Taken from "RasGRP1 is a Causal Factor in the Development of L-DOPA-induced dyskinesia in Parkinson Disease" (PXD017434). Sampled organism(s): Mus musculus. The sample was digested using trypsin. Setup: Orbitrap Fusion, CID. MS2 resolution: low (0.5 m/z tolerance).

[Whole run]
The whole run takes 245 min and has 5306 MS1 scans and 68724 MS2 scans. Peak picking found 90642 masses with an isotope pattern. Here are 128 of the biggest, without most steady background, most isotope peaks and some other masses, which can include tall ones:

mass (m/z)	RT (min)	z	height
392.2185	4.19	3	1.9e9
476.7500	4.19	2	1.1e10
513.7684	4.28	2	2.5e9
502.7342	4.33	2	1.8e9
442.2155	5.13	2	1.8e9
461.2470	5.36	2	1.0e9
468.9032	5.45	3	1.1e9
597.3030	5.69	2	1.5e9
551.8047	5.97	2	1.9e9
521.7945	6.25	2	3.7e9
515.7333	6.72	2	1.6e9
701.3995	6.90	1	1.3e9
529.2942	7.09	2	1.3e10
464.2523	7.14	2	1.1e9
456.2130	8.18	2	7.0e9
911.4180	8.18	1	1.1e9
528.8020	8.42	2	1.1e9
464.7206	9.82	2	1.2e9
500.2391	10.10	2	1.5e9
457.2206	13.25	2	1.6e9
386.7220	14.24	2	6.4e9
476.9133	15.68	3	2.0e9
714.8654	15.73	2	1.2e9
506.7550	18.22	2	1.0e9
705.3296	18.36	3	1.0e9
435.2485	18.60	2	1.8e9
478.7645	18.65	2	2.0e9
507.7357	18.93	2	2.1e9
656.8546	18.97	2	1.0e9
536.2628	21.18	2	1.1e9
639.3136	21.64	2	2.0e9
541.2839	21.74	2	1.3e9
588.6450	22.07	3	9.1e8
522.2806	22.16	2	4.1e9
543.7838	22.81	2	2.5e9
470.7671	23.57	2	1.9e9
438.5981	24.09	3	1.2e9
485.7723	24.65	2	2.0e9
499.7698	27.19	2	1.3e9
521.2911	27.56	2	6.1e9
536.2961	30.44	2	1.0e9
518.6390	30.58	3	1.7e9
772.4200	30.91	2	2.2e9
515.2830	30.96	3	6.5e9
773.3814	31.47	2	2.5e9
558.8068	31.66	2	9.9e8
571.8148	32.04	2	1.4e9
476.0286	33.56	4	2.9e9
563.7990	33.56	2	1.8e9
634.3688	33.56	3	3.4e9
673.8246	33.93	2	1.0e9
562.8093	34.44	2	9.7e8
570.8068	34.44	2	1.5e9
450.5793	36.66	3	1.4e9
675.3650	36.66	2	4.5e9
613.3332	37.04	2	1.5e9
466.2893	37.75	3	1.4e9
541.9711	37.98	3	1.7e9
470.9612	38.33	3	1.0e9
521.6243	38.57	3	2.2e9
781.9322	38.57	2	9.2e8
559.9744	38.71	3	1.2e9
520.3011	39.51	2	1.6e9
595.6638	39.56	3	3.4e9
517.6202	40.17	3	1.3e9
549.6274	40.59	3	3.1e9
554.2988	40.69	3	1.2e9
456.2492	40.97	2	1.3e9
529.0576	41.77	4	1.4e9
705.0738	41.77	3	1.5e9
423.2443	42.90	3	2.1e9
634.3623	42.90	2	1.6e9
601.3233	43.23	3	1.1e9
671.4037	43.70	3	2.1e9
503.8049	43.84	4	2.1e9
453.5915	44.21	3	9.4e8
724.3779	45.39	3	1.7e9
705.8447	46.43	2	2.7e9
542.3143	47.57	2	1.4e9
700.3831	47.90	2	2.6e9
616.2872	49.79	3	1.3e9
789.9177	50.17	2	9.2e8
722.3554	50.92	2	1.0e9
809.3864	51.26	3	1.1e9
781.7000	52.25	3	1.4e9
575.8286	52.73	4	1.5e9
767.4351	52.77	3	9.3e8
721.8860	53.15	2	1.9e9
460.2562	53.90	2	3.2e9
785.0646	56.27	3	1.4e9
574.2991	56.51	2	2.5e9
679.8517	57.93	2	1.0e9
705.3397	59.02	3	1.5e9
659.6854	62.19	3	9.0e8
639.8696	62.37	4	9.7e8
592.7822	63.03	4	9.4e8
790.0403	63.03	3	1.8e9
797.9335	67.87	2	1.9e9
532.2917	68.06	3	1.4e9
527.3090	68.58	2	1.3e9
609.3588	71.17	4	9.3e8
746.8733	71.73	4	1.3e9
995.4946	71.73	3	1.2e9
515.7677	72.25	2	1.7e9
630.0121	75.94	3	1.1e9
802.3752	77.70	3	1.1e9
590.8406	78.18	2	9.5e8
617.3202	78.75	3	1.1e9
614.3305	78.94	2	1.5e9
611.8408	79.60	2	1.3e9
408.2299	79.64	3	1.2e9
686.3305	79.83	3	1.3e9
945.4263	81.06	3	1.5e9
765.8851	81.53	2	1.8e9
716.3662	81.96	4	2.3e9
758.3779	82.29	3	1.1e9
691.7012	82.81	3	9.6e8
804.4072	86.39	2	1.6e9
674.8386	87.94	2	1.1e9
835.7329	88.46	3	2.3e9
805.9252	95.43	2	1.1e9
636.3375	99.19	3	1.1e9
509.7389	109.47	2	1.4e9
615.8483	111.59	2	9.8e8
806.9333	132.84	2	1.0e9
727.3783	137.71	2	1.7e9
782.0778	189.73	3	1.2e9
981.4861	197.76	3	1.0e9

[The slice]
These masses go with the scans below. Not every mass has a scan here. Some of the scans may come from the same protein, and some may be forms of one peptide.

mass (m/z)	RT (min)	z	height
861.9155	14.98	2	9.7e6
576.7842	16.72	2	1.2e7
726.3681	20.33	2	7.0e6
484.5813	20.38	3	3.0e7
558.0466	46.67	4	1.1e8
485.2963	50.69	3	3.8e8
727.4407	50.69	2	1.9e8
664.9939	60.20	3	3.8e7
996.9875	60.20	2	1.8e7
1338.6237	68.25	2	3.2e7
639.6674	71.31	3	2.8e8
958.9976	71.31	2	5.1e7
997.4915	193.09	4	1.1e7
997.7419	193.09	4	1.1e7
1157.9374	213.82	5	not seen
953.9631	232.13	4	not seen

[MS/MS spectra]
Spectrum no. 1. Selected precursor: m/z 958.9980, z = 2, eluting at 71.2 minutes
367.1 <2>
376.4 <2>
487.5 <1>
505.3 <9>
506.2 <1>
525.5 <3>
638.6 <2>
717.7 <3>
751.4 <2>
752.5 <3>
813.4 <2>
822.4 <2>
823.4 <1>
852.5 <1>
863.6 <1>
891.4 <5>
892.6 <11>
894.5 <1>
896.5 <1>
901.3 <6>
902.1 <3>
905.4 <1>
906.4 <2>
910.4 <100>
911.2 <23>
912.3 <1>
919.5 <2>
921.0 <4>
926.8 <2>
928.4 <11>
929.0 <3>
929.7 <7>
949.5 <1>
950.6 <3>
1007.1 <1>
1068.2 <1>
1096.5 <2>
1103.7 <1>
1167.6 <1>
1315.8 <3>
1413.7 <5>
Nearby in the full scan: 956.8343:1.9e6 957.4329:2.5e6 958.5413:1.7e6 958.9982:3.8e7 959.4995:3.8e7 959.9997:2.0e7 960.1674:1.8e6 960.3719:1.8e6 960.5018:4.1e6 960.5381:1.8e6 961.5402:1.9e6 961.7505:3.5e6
Best hit: (+229.16)-HSAILAS(+79.97)PNPDEK(+229.16) [firm]
Peak identities:
- y2, 505.3
- y6, 928.4
- b3, 525.5
- b5, 751.4
- b6, 822.4
- b7-H3PO4, 891.4
- parent-H3PO4(2+), 910.4
- y2 M+1, 506.2
- b6 M+1, 823.4

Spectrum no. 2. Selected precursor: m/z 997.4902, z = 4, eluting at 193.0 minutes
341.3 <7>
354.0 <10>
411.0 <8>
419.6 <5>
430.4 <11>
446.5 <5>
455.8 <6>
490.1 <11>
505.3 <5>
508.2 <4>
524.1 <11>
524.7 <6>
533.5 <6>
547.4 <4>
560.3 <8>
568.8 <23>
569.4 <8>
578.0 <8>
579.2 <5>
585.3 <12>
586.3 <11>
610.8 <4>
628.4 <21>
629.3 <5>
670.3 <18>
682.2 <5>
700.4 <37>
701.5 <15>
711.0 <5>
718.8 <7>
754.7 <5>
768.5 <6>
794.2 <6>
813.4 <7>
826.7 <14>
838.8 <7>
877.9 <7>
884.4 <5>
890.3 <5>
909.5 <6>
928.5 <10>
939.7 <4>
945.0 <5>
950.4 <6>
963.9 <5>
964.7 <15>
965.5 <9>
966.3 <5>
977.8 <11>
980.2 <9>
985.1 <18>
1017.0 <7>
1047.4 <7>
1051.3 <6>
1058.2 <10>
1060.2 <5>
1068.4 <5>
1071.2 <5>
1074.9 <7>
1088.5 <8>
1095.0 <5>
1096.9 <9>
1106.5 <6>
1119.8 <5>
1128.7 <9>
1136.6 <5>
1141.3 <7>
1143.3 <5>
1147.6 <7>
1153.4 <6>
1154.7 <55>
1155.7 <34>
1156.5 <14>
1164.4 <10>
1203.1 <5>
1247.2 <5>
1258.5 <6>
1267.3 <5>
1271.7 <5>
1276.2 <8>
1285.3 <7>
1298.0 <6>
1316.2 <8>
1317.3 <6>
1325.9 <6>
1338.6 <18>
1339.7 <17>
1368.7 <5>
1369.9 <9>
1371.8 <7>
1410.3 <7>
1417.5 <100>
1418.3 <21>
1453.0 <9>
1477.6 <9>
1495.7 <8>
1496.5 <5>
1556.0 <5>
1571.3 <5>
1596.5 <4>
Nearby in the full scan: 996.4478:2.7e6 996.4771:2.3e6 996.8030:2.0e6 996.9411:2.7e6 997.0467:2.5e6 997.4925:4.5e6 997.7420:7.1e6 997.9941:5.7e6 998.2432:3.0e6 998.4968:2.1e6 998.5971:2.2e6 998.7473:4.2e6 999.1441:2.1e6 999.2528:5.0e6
Best hit: (+229.16)-AEPTPLASSAPPAGSLYSS(+79.97)PVNSSAPLAEDIDPELAR [tentative]; (+229.16)-AEPTPLASSAPPAGSLYSSPVNS(+79.97)SAPLAEDIDPELAR [speculative]; (+229.16)-AEPTPLASSAPPAGSLYS(+79.97)SPVNSSAPLAEDIDPELAR [speculative]; (+229.16)-AEPTPLASSAPPAGS(+79.97)LYSSPVNSSAPLAEDIDPELAR [speculative]
These differ only in where the modification sits.
Peak identities, taking the likeliest candidate:
- y5, 585.3
- y6, 700.4
- y7, 813.4
- y8, 928.5
- y10, 1128.7
- y12, 1338.6
- y27(2+), 1417.5
- y28(2+), 1453.0
- b2, 430.4
- b4, 628.4
- b7, 909.5
- b10, 1154.7
- b10(2+), 578.0
- y3-H2O, 341.3
- b21-H3PO4(2+), 1096.9
- b25-H2O(2+), 1316.2
- b4 M+1, 629.3
- y6 M+1, 701.5
- b10 M+1, 1155.7
- y12 M+1, 1339.7

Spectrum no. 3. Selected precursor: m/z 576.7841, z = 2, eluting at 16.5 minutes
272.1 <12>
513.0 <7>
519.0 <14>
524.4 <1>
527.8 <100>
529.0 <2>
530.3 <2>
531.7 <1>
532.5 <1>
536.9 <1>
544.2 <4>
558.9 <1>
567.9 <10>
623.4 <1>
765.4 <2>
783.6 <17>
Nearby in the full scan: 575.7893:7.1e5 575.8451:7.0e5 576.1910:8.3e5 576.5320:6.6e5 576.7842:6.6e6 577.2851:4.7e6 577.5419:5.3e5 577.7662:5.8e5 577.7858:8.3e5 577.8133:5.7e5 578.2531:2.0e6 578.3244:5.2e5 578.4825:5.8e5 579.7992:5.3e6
Best hit: (+229.16)-AAASPSS(+79.97)PR [good]; (+229.16)-AAASPS(+79.97)SPR [speculative]
These differ only in where the modification sits.
Peak identities, taking the likeliest candidate:
- y2, 272.1
- b4, 530.3
- b7-H3PO4, 783.6
- parent-H3PO4(2+), 527.8
- parent-H2O(2+), 567.9

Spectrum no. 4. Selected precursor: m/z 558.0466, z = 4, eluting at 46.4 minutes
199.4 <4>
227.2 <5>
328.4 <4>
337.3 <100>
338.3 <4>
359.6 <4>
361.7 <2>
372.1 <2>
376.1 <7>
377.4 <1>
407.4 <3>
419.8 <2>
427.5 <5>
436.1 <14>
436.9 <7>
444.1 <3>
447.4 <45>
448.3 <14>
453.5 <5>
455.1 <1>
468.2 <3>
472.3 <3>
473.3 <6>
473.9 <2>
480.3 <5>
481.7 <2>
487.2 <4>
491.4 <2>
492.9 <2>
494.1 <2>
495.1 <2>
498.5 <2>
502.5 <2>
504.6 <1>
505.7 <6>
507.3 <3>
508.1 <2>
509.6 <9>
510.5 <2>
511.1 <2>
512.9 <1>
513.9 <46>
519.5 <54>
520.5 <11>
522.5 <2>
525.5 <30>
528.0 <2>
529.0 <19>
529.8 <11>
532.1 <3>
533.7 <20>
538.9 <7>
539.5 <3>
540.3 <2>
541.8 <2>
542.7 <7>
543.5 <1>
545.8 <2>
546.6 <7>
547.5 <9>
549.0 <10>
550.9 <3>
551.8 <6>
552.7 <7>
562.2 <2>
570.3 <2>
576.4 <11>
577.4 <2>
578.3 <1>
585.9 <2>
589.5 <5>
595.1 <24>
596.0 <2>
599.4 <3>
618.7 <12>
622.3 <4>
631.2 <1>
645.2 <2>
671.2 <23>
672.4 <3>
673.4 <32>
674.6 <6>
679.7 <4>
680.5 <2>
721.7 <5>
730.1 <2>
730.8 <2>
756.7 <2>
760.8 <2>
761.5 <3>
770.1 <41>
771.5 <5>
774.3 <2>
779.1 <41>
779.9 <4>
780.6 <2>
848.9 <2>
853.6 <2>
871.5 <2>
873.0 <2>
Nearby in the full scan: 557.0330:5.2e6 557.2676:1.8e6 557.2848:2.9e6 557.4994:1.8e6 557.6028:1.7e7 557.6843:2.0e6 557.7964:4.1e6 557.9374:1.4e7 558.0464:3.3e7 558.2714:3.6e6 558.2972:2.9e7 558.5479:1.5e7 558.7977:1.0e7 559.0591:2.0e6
Best hit: (+229.16)-K(+229.16)RS(+79.97)PS(+79.97)PSPTPEAK(+229.16) [tentative]; (+229.16)-K(+229.16)RS(+79.97)PSPS(+79.97)PTPEAK(+229.16) [speculative]; (+229.16)-K(+229.16)RSPS(+79.97)PS(+79.97)PTPEAK(+229.16) [speculative]
These differ only in where the modification sits.
Peak identities, taking the likeliest candidate:
- y2, 447.4
- y3, 576.4
- y4, 673.4
- y4(2+), 337.3
- y6(2+), 436.1
- b9(2+), 779.1
- b11(3+), 595.1
- b12(3+), 618.7
- b9-H2O(2+), 770.1
- b7-H2O(2+) or b7-NH3(2+), 671.2
- parent-H3PO4(4+), 533.7
- y2 M+1, 448.3
- y3 M+1, 577.4
- y4 M+1, 674.6

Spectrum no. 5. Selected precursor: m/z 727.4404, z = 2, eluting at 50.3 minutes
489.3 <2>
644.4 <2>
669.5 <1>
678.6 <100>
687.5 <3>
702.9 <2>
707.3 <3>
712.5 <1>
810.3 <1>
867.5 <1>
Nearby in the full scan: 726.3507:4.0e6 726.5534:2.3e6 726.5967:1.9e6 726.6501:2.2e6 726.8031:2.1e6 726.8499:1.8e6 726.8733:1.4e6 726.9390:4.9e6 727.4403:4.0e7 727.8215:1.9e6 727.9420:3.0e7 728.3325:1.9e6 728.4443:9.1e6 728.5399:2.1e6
Best hit: (+229.16)-GK(+229.16)PGS(+79.97)IK(+229.16) [good]
Peak identities:
- y2, 489.3
- b2, 644.4
- y5-H3PO4, 712.5
- b5-H3PO4, 867.5
- parent-H3PO4(2+), 678.6

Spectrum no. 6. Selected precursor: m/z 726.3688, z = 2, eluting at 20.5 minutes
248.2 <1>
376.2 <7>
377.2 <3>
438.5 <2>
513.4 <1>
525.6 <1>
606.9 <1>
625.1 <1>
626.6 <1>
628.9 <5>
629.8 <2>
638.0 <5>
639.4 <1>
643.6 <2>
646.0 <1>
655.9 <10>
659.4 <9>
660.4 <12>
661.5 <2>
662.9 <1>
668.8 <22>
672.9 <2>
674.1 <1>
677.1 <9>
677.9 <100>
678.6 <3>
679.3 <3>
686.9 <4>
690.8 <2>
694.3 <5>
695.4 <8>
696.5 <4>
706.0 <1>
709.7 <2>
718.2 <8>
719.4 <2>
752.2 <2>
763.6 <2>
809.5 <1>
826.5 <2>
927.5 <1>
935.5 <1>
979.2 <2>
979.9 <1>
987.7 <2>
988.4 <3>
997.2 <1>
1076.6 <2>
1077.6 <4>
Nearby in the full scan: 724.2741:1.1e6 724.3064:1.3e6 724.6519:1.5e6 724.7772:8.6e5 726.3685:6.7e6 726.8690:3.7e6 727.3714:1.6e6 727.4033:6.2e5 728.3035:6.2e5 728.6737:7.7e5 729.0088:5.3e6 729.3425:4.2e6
Best hit: (+229.16)-HASTS(+79.97)PADK(+229.16) [good]
Peak identities:
- y1, 376.2
- y4, 659.4
- b5-H3PO4, 695.4
- parent-H3PO4(2+), 677.9
- parent-NH3(2+), 718.2
- y1 M+1, 377.2
- b5-H3PO4 M+1, 696.5

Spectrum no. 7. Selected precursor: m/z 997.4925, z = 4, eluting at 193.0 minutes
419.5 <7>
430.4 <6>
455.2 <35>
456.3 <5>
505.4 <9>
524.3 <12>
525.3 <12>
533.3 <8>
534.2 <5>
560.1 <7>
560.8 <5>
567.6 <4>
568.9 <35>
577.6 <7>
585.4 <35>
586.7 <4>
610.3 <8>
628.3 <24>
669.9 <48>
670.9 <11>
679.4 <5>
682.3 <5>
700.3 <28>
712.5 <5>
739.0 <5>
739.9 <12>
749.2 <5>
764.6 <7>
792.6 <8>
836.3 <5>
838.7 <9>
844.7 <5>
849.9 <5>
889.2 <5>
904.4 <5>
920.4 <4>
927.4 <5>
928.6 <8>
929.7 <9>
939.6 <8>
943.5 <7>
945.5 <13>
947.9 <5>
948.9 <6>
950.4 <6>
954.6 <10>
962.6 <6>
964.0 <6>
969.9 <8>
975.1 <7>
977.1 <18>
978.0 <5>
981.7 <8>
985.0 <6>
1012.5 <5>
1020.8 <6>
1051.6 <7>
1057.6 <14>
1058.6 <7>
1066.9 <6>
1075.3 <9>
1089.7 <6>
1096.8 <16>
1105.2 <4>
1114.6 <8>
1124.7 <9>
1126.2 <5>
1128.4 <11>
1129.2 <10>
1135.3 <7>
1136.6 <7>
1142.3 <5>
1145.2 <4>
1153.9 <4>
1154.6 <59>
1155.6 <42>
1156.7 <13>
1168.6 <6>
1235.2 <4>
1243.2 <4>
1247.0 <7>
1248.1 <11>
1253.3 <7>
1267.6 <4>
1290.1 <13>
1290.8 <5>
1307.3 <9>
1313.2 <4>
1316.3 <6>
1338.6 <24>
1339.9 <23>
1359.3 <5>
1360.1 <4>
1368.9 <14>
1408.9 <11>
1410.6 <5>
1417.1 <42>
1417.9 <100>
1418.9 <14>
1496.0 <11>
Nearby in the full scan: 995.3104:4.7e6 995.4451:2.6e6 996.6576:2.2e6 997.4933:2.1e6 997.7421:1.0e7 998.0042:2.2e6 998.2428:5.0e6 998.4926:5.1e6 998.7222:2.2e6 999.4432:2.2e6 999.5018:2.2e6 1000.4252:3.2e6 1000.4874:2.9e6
Best hit: (+229.16)-AEPTPLASSAPPAGSLYSS(+79.97)PVNSSAPLAEDIDPELAR [tentative]; (+229.16)-AEPTPLASSAPPAGSLYSSPVNSS(+79.97)APLAEDIDPELAR [speculative]; (+229.16)-AEPTPLASSAPPAGSLYSSPVNS(+79.97)SAPLAEDIDPELAR [speculative]; (+229.16)-AEPTPLASSAPPAGSLYS(+79.97)SPVNSSAPLAEDIDPELAR [speculative]
These differ only in where the modification sits.
Peak identities, taking the likeliest candidate:
- y5, 585.4
- y6, 700.3
- y9, 1057.6
- y10, 1128.4
- y12, 1338.6
- y12(2+), 669.9
- y15(2+), 792.6
- y26(2+), 1368.9
- y27(2+), 1417.1
- b2, 430.4
- b4, 628.3
- b7(2+), 455.2
- b10, 1154.6
- b18(2+), 964.0
- b24(2+), 1290.1
- b4-H2O, 610.3
- b21-H3PO4(2+), 1096.8
- y9 M+1, 1058.6
- b10 M+1, 1155.6

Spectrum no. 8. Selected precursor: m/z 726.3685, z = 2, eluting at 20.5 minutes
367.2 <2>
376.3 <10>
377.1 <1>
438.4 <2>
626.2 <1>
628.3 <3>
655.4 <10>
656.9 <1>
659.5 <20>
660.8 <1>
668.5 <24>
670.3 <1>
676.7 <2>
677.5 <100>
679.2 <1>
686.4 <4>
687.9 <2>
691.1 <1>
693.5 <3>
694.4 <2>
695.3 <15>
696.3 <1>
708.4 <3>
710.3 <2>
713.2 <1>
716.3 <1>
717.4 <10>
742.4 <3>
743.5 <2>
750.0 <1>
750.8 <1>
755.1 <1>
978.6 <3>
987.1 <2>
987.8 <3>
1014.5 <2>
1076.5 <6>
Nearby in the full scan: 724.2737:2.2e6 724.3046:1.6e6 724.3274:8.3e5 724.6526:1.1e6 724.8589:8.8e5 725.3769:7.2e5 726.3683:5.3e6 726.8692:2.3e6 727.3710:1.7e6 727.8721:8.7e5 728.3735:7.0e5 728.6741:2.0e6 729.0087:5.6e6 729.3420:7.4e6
Best hit: (+229.16)-HASTS(+79.97)PADK(+229.16) [good]
Peak identities:
- y1, 376.3
- y4, 659.5
- b2, 438.4
- b8, 1076.5
- b5-H3PO4, 695.3
- b8-H3PO4, 978.6
- parent-H3PO4(2+), 677.5
- parent-H2O(2+), 717.4
- y1 M+1, 377.1
- b5-H3PO4 M+1, 696.3

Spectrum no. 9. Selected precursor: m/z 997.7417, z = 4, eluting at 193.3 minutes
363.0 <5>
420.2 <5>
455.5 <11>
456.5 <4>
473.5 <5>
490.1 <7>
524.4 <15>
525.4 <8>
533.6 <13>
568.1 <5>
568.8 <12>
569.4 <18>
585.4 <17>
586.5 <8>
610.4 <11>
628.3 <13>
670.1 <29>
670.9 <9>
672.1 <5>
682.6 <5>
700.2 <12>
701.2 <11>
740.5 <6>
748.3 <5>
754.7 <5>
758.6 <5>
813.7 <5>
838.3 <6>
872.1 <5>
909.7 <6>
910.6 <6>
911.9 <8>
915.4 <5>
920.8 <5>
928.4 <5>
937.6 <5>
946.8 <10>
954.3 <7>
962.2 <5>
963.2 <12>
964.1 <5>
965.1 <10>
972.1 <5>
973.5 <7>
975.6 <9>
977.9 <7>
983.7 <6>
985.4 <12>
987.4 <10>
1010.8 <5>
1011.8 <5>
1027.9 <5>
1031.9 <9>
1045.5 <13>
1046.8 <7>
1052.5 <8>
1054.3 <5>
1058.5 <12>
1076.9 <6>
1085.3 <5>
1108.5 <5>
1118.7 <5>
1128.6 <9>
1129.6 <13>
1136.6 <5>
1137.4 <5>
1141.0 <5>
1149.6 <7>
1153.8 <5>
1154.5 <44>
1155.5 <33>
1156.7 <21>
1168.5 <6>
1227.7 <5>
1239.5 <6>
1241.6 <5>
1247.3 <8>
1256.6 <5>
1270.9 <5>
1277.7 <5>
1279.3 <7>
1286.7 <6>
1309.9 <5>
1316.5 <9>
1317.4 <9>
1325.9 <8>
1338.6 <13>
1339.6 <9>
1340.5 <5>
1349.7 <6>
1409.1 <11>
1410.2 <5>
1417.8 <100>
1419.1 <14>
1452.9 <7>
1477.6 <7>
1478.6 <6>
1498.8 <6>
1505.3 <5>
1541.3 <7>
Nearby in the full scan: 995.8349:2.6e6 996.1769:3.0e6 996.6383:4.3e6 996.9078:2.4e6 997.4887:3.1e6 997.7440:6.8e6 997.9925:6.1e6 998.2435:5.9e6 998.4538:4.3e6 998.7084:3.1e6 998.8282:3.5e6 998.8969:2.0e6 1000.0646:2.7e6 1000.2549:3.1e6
Best hit: (+229.16)-AEPTPLASSAPPAGSLYSS(+79.97)PVNSSAPLAEDIDPELAR via the M+1 peak [tentative]; (+229.16)-AEPTPLASSAPPAGSLYSSPVNS(+79.97)SAPLAEDIDPELAR via the M+1 peak [speculative]; (+229.16)-AEPTPLASSAPPAGSLYSSPVNSS(+79.97)APLAEDIDPELAR via the M+1 peak [speculative]; (+229.16)-AEPTPLASSAPPAGSLYS(+79.97)SPVNSSAPLAEDIDPELAR via the M+1 peak [speculative]
These differ only in where the modification sits.
Peak identities, taking the likeliest candidate:
- y5, 585.4
- y6, 700.2
- y8, 928.4
- y10, 1128.6
- y11, 1241.6
- y12, 1338.6
- y12(2+), 670.1
- b4, 628.3
- b6, 838.3
- b7(2+), 455.5
- b10, 1154.5
- y5 M+1, 586.5
- b10 M+1, 1155.5
- y12 M+1, 1339.6

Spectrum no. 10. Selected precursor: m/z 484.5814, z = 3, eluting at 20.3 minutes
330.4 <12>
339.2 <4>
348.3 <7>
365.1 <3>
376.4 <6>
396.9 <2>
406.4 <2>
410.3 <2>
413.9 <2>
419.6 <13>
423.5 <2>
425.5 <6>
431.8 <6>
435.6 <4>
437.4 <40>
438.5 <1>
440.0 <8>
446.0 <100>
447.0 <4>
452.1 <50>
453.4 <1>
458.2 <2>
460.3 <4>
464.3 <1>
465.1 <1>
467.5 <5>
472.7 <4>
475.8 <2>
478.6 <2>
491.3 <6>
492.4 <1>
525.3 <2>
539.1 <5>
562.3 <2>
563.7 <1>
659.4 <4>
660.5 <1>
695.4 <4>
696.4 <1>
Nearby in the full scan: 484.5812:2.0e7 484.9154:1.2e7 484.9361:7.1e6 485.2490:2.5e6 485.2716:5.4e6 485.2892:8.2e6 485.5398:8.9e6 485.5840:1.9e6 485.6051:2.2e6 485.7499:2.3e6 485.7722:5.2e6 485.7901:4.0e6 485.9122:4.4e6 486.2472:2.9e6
Best hit: (+229.16)-HASTS(+79.97)PADK(+229.16) [good]; (+229.16)-HAST(+79.97)SPADK(+229.16) [speculative]
These differ only in where the modification sits.
Peak identities, taking the likeliest candidate:
- y1, 376.4
- y2, 491.3
- y3, 562.3
- y4, 659.4
- y4(2+), 330.4
- b6(2+), 446.0
- b5-H3PO4, 695.4
- b5-H3PO4(2+), 348.3
- b6-H3PO4(2+), 396.9
- a1, 339.2
- parent-H3PO4(3+), 452.1
- y2 M+1, 492.4
- y4 M+1, 660.5
- b5-H3PO4 M+1, 696.4

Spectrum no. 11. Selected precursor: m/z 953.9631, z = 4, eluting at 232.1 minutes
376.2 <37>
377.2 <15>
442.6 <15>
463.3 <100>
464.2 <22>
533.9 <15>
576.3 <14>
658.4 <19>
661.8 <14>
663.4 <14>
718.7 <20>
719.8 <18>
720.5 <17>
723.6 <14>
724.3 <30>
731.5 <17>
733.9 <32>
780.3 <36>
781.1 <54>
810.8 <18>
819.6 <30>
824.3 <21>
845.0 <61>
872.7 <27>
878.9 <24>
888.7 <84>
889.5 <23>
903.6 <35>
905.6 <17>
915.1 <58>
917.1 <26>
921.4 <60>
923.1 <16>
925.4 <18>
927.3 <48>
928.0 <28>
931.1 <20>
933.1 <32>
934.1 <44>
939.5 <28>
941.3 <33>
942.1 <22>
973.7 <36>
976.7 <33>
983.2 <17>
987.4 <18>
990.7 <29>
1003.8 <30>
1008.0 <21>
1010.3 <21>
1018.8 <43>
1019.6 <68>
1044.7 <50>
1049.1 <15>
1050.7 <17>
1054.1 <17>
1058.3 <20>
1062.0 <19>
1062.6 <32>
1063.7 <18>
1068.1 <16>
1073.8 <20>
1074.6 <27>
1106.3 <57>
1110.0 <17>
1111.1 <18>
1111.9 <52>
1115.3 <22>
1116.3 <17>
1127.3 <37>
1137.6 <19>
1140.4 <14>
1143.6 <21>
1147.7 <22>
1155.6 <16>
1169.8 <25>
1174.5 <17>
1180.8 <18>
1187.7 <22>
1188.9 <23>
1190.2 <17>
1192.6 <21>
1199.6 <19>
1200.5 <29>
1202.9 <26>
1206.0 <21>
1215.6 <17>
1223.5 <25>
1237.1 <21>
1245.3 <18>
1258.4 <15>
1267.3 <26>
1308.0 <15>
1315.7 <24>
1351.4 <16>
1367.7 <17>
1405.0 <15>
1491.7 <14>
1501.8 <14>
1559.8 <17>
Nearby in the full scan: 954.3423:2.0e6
Best hit: (+229.16)-TTTS(+79.97)EELEDMLESGNPAIFASGIIMDSSISK(+229.16) via the M+1 peak [tentative]; (+229.16)-TT(+79.97)TSEELEDMLESGNPAIFASGIIMDSSISK(+229.16) via the M+1 peak [speculative]; (+229.16)-TTT(+79.97)SEELEDMLESGNPAIFASGIIMDSSISK(+229.16) via the M+1 peak [speculative]; (+229.16)-T(+79.97)TTSEELEDMLESGNPAIFASGIIMDSSISK(+229.16) via the M+1 peak [speculative]
These differ only in where the modification sits.
Peak identities, taking the likeliest candidate:
- y1, 376.2
- y2, 463.3
- y3, 576.3
- y4, 663.4
- y17(2+), 990.7
- y18(2+), 1018.8
- y19(2+), 1062.6
- y20(2+), 1127.3
- b8, 1200.5
- b9, 1315.7
- b11, 1559.8
- b20(2+), 1223.5
- b21(2+), 1267.3
- b5-H3PO4 or b11-H3PO4(2+), 731.5
- y2 M+1, 464.2

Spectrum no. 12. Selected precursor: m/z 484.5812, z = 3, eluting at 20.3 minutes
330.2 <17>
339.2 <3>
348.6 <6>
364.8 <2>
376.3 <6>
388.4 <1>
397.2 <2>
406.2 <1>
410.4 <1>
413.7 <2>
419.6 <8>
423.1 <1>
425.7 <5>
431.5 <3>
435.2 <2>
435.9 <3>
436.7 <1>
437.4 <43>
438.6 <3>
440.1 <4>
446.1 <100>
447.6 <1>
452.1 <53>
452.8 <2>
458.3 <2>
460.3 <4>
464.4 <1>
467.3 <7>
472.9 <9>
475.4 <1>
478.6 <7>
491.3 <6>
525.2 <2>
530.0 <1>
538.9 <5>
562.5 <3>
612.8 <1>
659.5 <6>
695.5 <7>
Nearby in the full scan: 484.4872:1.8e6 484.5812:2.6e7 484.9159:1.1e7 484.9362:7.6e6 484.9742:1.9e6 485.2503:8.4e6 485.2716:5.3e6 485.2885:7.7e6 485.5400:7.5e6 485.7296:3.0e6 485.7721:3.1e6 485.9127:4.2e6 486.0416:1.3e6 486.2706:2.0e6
Same precursor as scan 10 and at about the same time. Recurring here: that scan's b6(2+), y1, y2, y3, y4 and y4(2+).
Best hit: (+229.16)-HASTS(+79.97)PADK(+229.16) [good]
Peak identities:
- y1, 376.3
- y2, 491.3
- y3, 562.5
- y4, 659.5
- y4(2+), 330.2
- b6(2+), 446.1
- b8(2+), 538.9
- y5-H3PO4(2+), 364.8
- b5-H3PO4, 695.5
- b5-H3PO4(2+), 348.6
- parent-H3PO4(3+), 452.1

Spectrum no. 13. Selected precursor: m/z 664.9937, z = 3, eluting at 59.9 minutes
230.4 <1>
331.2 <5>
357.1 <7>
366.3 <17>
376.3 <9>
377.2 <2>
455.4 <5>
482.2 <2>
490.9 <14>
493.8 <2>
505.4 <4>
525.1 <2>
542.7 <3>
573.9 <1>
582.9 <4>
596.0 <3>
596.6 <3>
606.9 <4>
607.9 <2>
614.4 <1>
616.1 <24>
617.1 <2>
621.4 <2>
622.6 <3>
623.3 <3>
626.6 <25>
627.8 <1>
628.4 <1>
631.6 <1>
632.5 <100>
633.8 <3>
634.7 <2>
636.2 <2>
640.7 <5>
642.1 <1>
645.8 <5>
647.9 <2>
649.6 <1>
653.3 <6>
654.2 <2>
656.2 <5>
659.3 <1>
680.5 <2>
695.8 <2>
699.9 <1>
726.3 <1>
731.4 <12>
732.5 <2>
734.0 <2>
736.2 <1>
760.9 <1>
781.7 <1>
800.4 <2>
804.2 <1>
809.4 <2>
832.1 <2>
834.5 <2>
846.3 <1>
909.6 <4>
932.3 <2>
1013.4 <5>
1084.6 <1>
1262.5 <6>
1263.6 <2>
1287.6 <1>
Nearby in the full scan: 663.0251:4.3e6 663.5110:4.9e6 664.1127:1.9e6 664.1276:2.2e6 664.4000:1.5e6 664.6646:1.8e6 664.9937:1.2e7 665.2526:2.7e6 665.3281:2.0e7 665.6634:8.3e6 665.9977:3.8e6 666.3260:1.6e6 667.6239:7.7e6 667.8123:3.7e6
Best hit: (+229.16)-TPPAANQAS(+79.97)DPEEK(+229.16) [firm]
Peak identities:
- y1, 376.3
- y2, 505.4
- y4, 731.4
- y4(2+), 366.3
- y6, 1013.4
- y7(2+), 542.7
- y8(2+), 606.9
- y13(2+), 832.1
- b1, 331.2
- b7, 909.6
- b7(2+), 455.4
- b8(2+), 490.9
- b10, 1262.5
- b13(2+), 809.4
- y7-H3PO4(2+), 493.8
- b10-H3PO4(2+), 582.9
- parent-H3PO4(3+), 632.5
- y1 M+1, 377.2
- y4 M+1, 732.5
- b10 M+1, 1263.6

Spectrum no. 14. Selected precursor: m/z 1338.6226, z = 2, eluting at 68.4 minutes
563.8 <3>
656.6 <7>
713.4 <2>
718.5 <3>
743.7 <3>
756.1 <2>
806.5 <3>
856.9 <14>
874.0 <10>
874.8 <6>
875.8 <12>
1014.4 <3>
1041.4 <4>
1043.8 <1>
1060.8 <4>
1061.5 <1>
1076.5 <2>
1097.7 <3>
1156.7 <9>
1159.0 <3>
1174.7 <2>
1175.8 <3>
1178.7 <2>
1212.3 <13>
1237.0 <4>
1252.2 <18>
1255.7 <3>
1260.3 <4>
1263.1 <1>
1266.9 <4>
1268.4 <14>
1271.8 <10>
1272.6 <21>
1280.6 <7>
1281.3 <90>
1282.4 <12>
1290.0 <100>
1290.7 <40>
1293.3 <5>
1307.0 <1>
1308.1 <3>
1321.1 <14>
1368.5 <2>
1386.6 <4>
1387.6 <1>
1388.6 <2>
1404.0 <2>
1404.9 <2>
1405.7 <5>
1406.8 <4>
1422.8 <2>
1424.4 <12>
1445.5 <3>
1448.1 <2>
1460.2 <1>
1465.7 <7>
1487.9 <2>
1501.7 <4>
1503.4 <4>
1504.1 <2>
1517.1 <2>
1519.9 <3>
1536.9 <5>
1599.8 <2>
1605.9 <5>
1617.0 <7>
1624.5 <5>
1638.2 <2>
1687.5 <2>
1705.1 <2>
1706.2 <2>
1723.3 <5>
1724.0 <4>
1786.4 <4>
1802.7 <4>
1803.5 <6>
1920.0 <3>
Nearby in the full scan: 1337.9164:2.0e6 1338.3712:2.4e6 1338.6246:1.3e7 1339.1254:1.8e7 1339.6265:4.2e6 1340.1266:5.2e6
Best hit: (+229.16)-TAK(+229.16)DS(+79.97)DDDDDVTVTVDRDR [fair]; (+229.16)-T(+79.97)AK(+229.16)DSDDDDDVTVTVDRDR [speculative]
These differ only in where the modification sits.
Peak identities, taking the likeliest candidate:
- y9, 1060.8
- y10, 1175.8
- y11, 1290.7
- y12, 1405.7
- b6, 1156.7
- b7, 1271.8
- b8, 1386.6
- b9, 1501.7
- y11-H2O, 1272.6
- b4-H2O, 856.9
- b9-H3PO4, 1404.0
- b10-NH3, 1599.8
- parent-H3PO4(2+), 1290.0
- b8 M+1, 1387.6
- b9-H3PO4 M+1, 1404.9
- y12 M+1, 1406.8

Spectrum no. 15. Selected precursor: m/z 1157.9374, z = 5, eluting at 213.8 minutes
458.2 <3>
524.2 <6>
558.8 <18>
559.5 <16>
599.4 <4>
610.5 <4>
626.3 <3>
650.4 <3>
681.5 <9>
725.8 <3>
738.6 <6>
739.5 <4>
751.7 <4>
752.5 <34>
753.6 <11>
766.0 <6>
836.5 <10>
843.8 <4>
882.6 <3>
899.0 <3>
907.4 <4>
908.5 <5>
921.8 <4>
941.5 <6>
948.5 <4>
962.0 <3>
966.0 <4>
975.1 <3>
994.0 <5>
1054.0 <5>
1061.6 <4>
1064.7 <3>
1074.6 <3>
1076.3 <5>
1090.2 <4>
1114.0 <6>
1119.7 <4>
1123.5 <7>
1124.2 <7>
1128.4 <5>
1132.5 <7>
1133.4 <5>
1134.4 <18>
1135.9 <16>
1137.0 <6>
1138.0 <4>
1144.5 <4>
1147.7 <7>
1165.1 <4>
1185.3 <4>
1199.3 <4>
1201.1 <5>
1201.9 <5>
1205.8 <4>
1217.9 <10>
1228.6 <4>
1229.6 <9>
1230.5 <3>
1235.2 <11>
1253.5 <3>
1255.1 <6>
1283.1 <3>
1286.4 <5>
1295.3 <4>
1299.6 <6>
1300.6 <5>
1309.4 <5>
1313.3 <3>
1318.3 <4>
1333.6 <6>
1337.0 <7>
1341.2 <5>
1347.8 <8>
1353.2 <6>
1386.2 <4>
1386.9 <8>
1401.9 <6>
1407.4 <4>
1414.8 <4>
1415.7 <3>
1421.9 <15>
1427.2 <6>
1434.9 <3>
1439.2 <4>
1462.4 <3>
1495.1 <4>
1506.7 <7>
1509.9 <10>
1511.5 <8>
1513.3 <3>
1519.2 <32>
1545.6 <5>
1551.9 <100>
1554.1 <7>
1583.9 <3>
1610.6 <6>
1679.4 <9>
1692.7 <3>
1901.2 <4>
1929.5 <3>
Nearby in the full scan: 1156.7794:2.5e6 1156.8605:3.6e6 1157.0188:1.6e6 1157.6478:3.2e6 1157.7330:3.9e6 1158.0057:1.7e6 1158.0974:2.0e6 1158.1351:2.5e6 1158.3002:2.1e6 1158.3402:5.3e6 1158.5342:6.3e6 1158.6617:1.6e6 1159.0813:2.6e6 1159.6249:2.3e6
Best hit: no confident match

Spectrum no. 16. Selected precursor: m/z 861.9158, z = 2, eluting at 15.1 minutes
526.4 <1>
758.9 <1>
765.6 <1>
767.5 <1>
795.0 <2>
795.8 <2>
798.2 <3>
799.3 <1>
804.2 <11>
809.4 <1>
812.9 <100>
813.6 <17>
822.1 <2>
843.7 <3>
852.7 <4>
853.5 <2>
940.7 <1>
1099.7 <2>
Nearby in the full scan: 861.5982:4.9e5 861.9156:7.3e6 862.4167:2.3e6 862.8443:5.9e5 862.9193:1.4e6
Best hit: (+229.16)-RAS(+79.97)C(+57.02)SSSTGGSK(+229.16) [fair]; (+229.16)-RASC(+57.02)S(+79.97)SSTGGSK(+229.16) [speculative]
These differ only in where the modification sits.
Peak identities, taking the likeliest candidate:
- y7, 852.7
- b3-H3PO4, 526.4
- a5, 843.7
- parent-H3PO4(2+), 812.9

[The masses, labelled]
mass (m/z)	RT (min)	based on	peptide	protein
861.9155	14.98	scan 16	(+229.16)-RAS(+79.97)C(+57.02)SSSTGGSK(+229.16) (site uncertain)	Gys1
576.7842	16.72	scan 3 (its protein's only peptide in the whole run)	(+229.16)-AAASPSS(+79.97)PR (site uncertain)	Kndc1 (rests on one peptide)
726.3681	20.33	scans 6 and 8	(+229.16)-HASTS(+79.97)PADK(+229.16)	Ubr4
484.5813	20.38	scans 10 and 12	(+229.16)-HASTS(+79.97)PADK(+229.16)	Ubr4
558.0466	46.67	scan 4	(+229.16)-K(+229.16)RS(+79.97)PS(+79.97)PSPTPEAK(+229.16) (site uncertain)	Smarcc2
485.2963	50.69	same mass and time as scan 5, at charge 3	(+229.16)-GK(+229.16)PGS(+79.97)IK(+229.16)	Pcp4l1
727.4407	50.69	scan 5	(+229.16)-GK(+229.16)PGS(+79.97)IK(+229.16)	Pcp4l1
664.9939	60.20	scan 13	(+229.16)-TPPAANQAS(+79.97)DPEEK(+229.16)	Pcp4l1
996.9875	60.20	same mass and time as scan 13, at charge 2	(+229.16)-TPPAANQAS(+79.97)DPEEK(+229.16)	Pcp4l1
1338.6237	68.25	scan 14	(+229.16)-TAK(+229.16)DS(+79.97)DDDDDVTVTVDRDR (site uncertain)	Stx1a
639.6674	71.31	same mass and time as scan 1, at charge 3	(+229.16)-HSAILAS(+79.97)PNPDEK(+229.16)	Stx1a
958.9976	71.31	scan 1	(+229.16)-HSAILAS(+79.97)PNPDEK(+229.16)	Stx1a
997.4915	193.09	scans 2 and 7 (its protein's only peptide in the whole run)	(+229.16)-AEPTPLASSAPPAGSLYSS(+79.97)PVNSSAPLAEDIDPELAR (site uncertain)	Hgs (rests on one peptide)
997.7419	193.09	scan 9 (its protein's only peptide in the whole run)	(+229.16)-AEPTPLASSAPPAGSLYSS(+79.97)PVNSSAPLAEDIDPELAR via the M+1 peak (only a guess)	Hgs, if the peptide is right (rests on one peptide)
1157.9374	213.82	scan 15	unlabelled	-
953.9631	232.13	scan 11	(+229.16)-TTTS(+79.97)EELEDMLESGNPAIFASGIIMDSSISK(+229.16) via the M+1 peak (site uncertain)	Stx1a

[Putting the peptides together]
- Scans 1, 11 and 14: 3 peptides of Syntaxin-1A (Stx1a, O35526). These scans cover residues 10-28, 58-70 and 159-189 of its 288 residues.
- Scans 5 and 13: 2 peptides of Purkinje cell protein 4-like protein 1 (Pcp4l1, Q6W8Q3). These scans cover residues 8-28 of its 68 residues.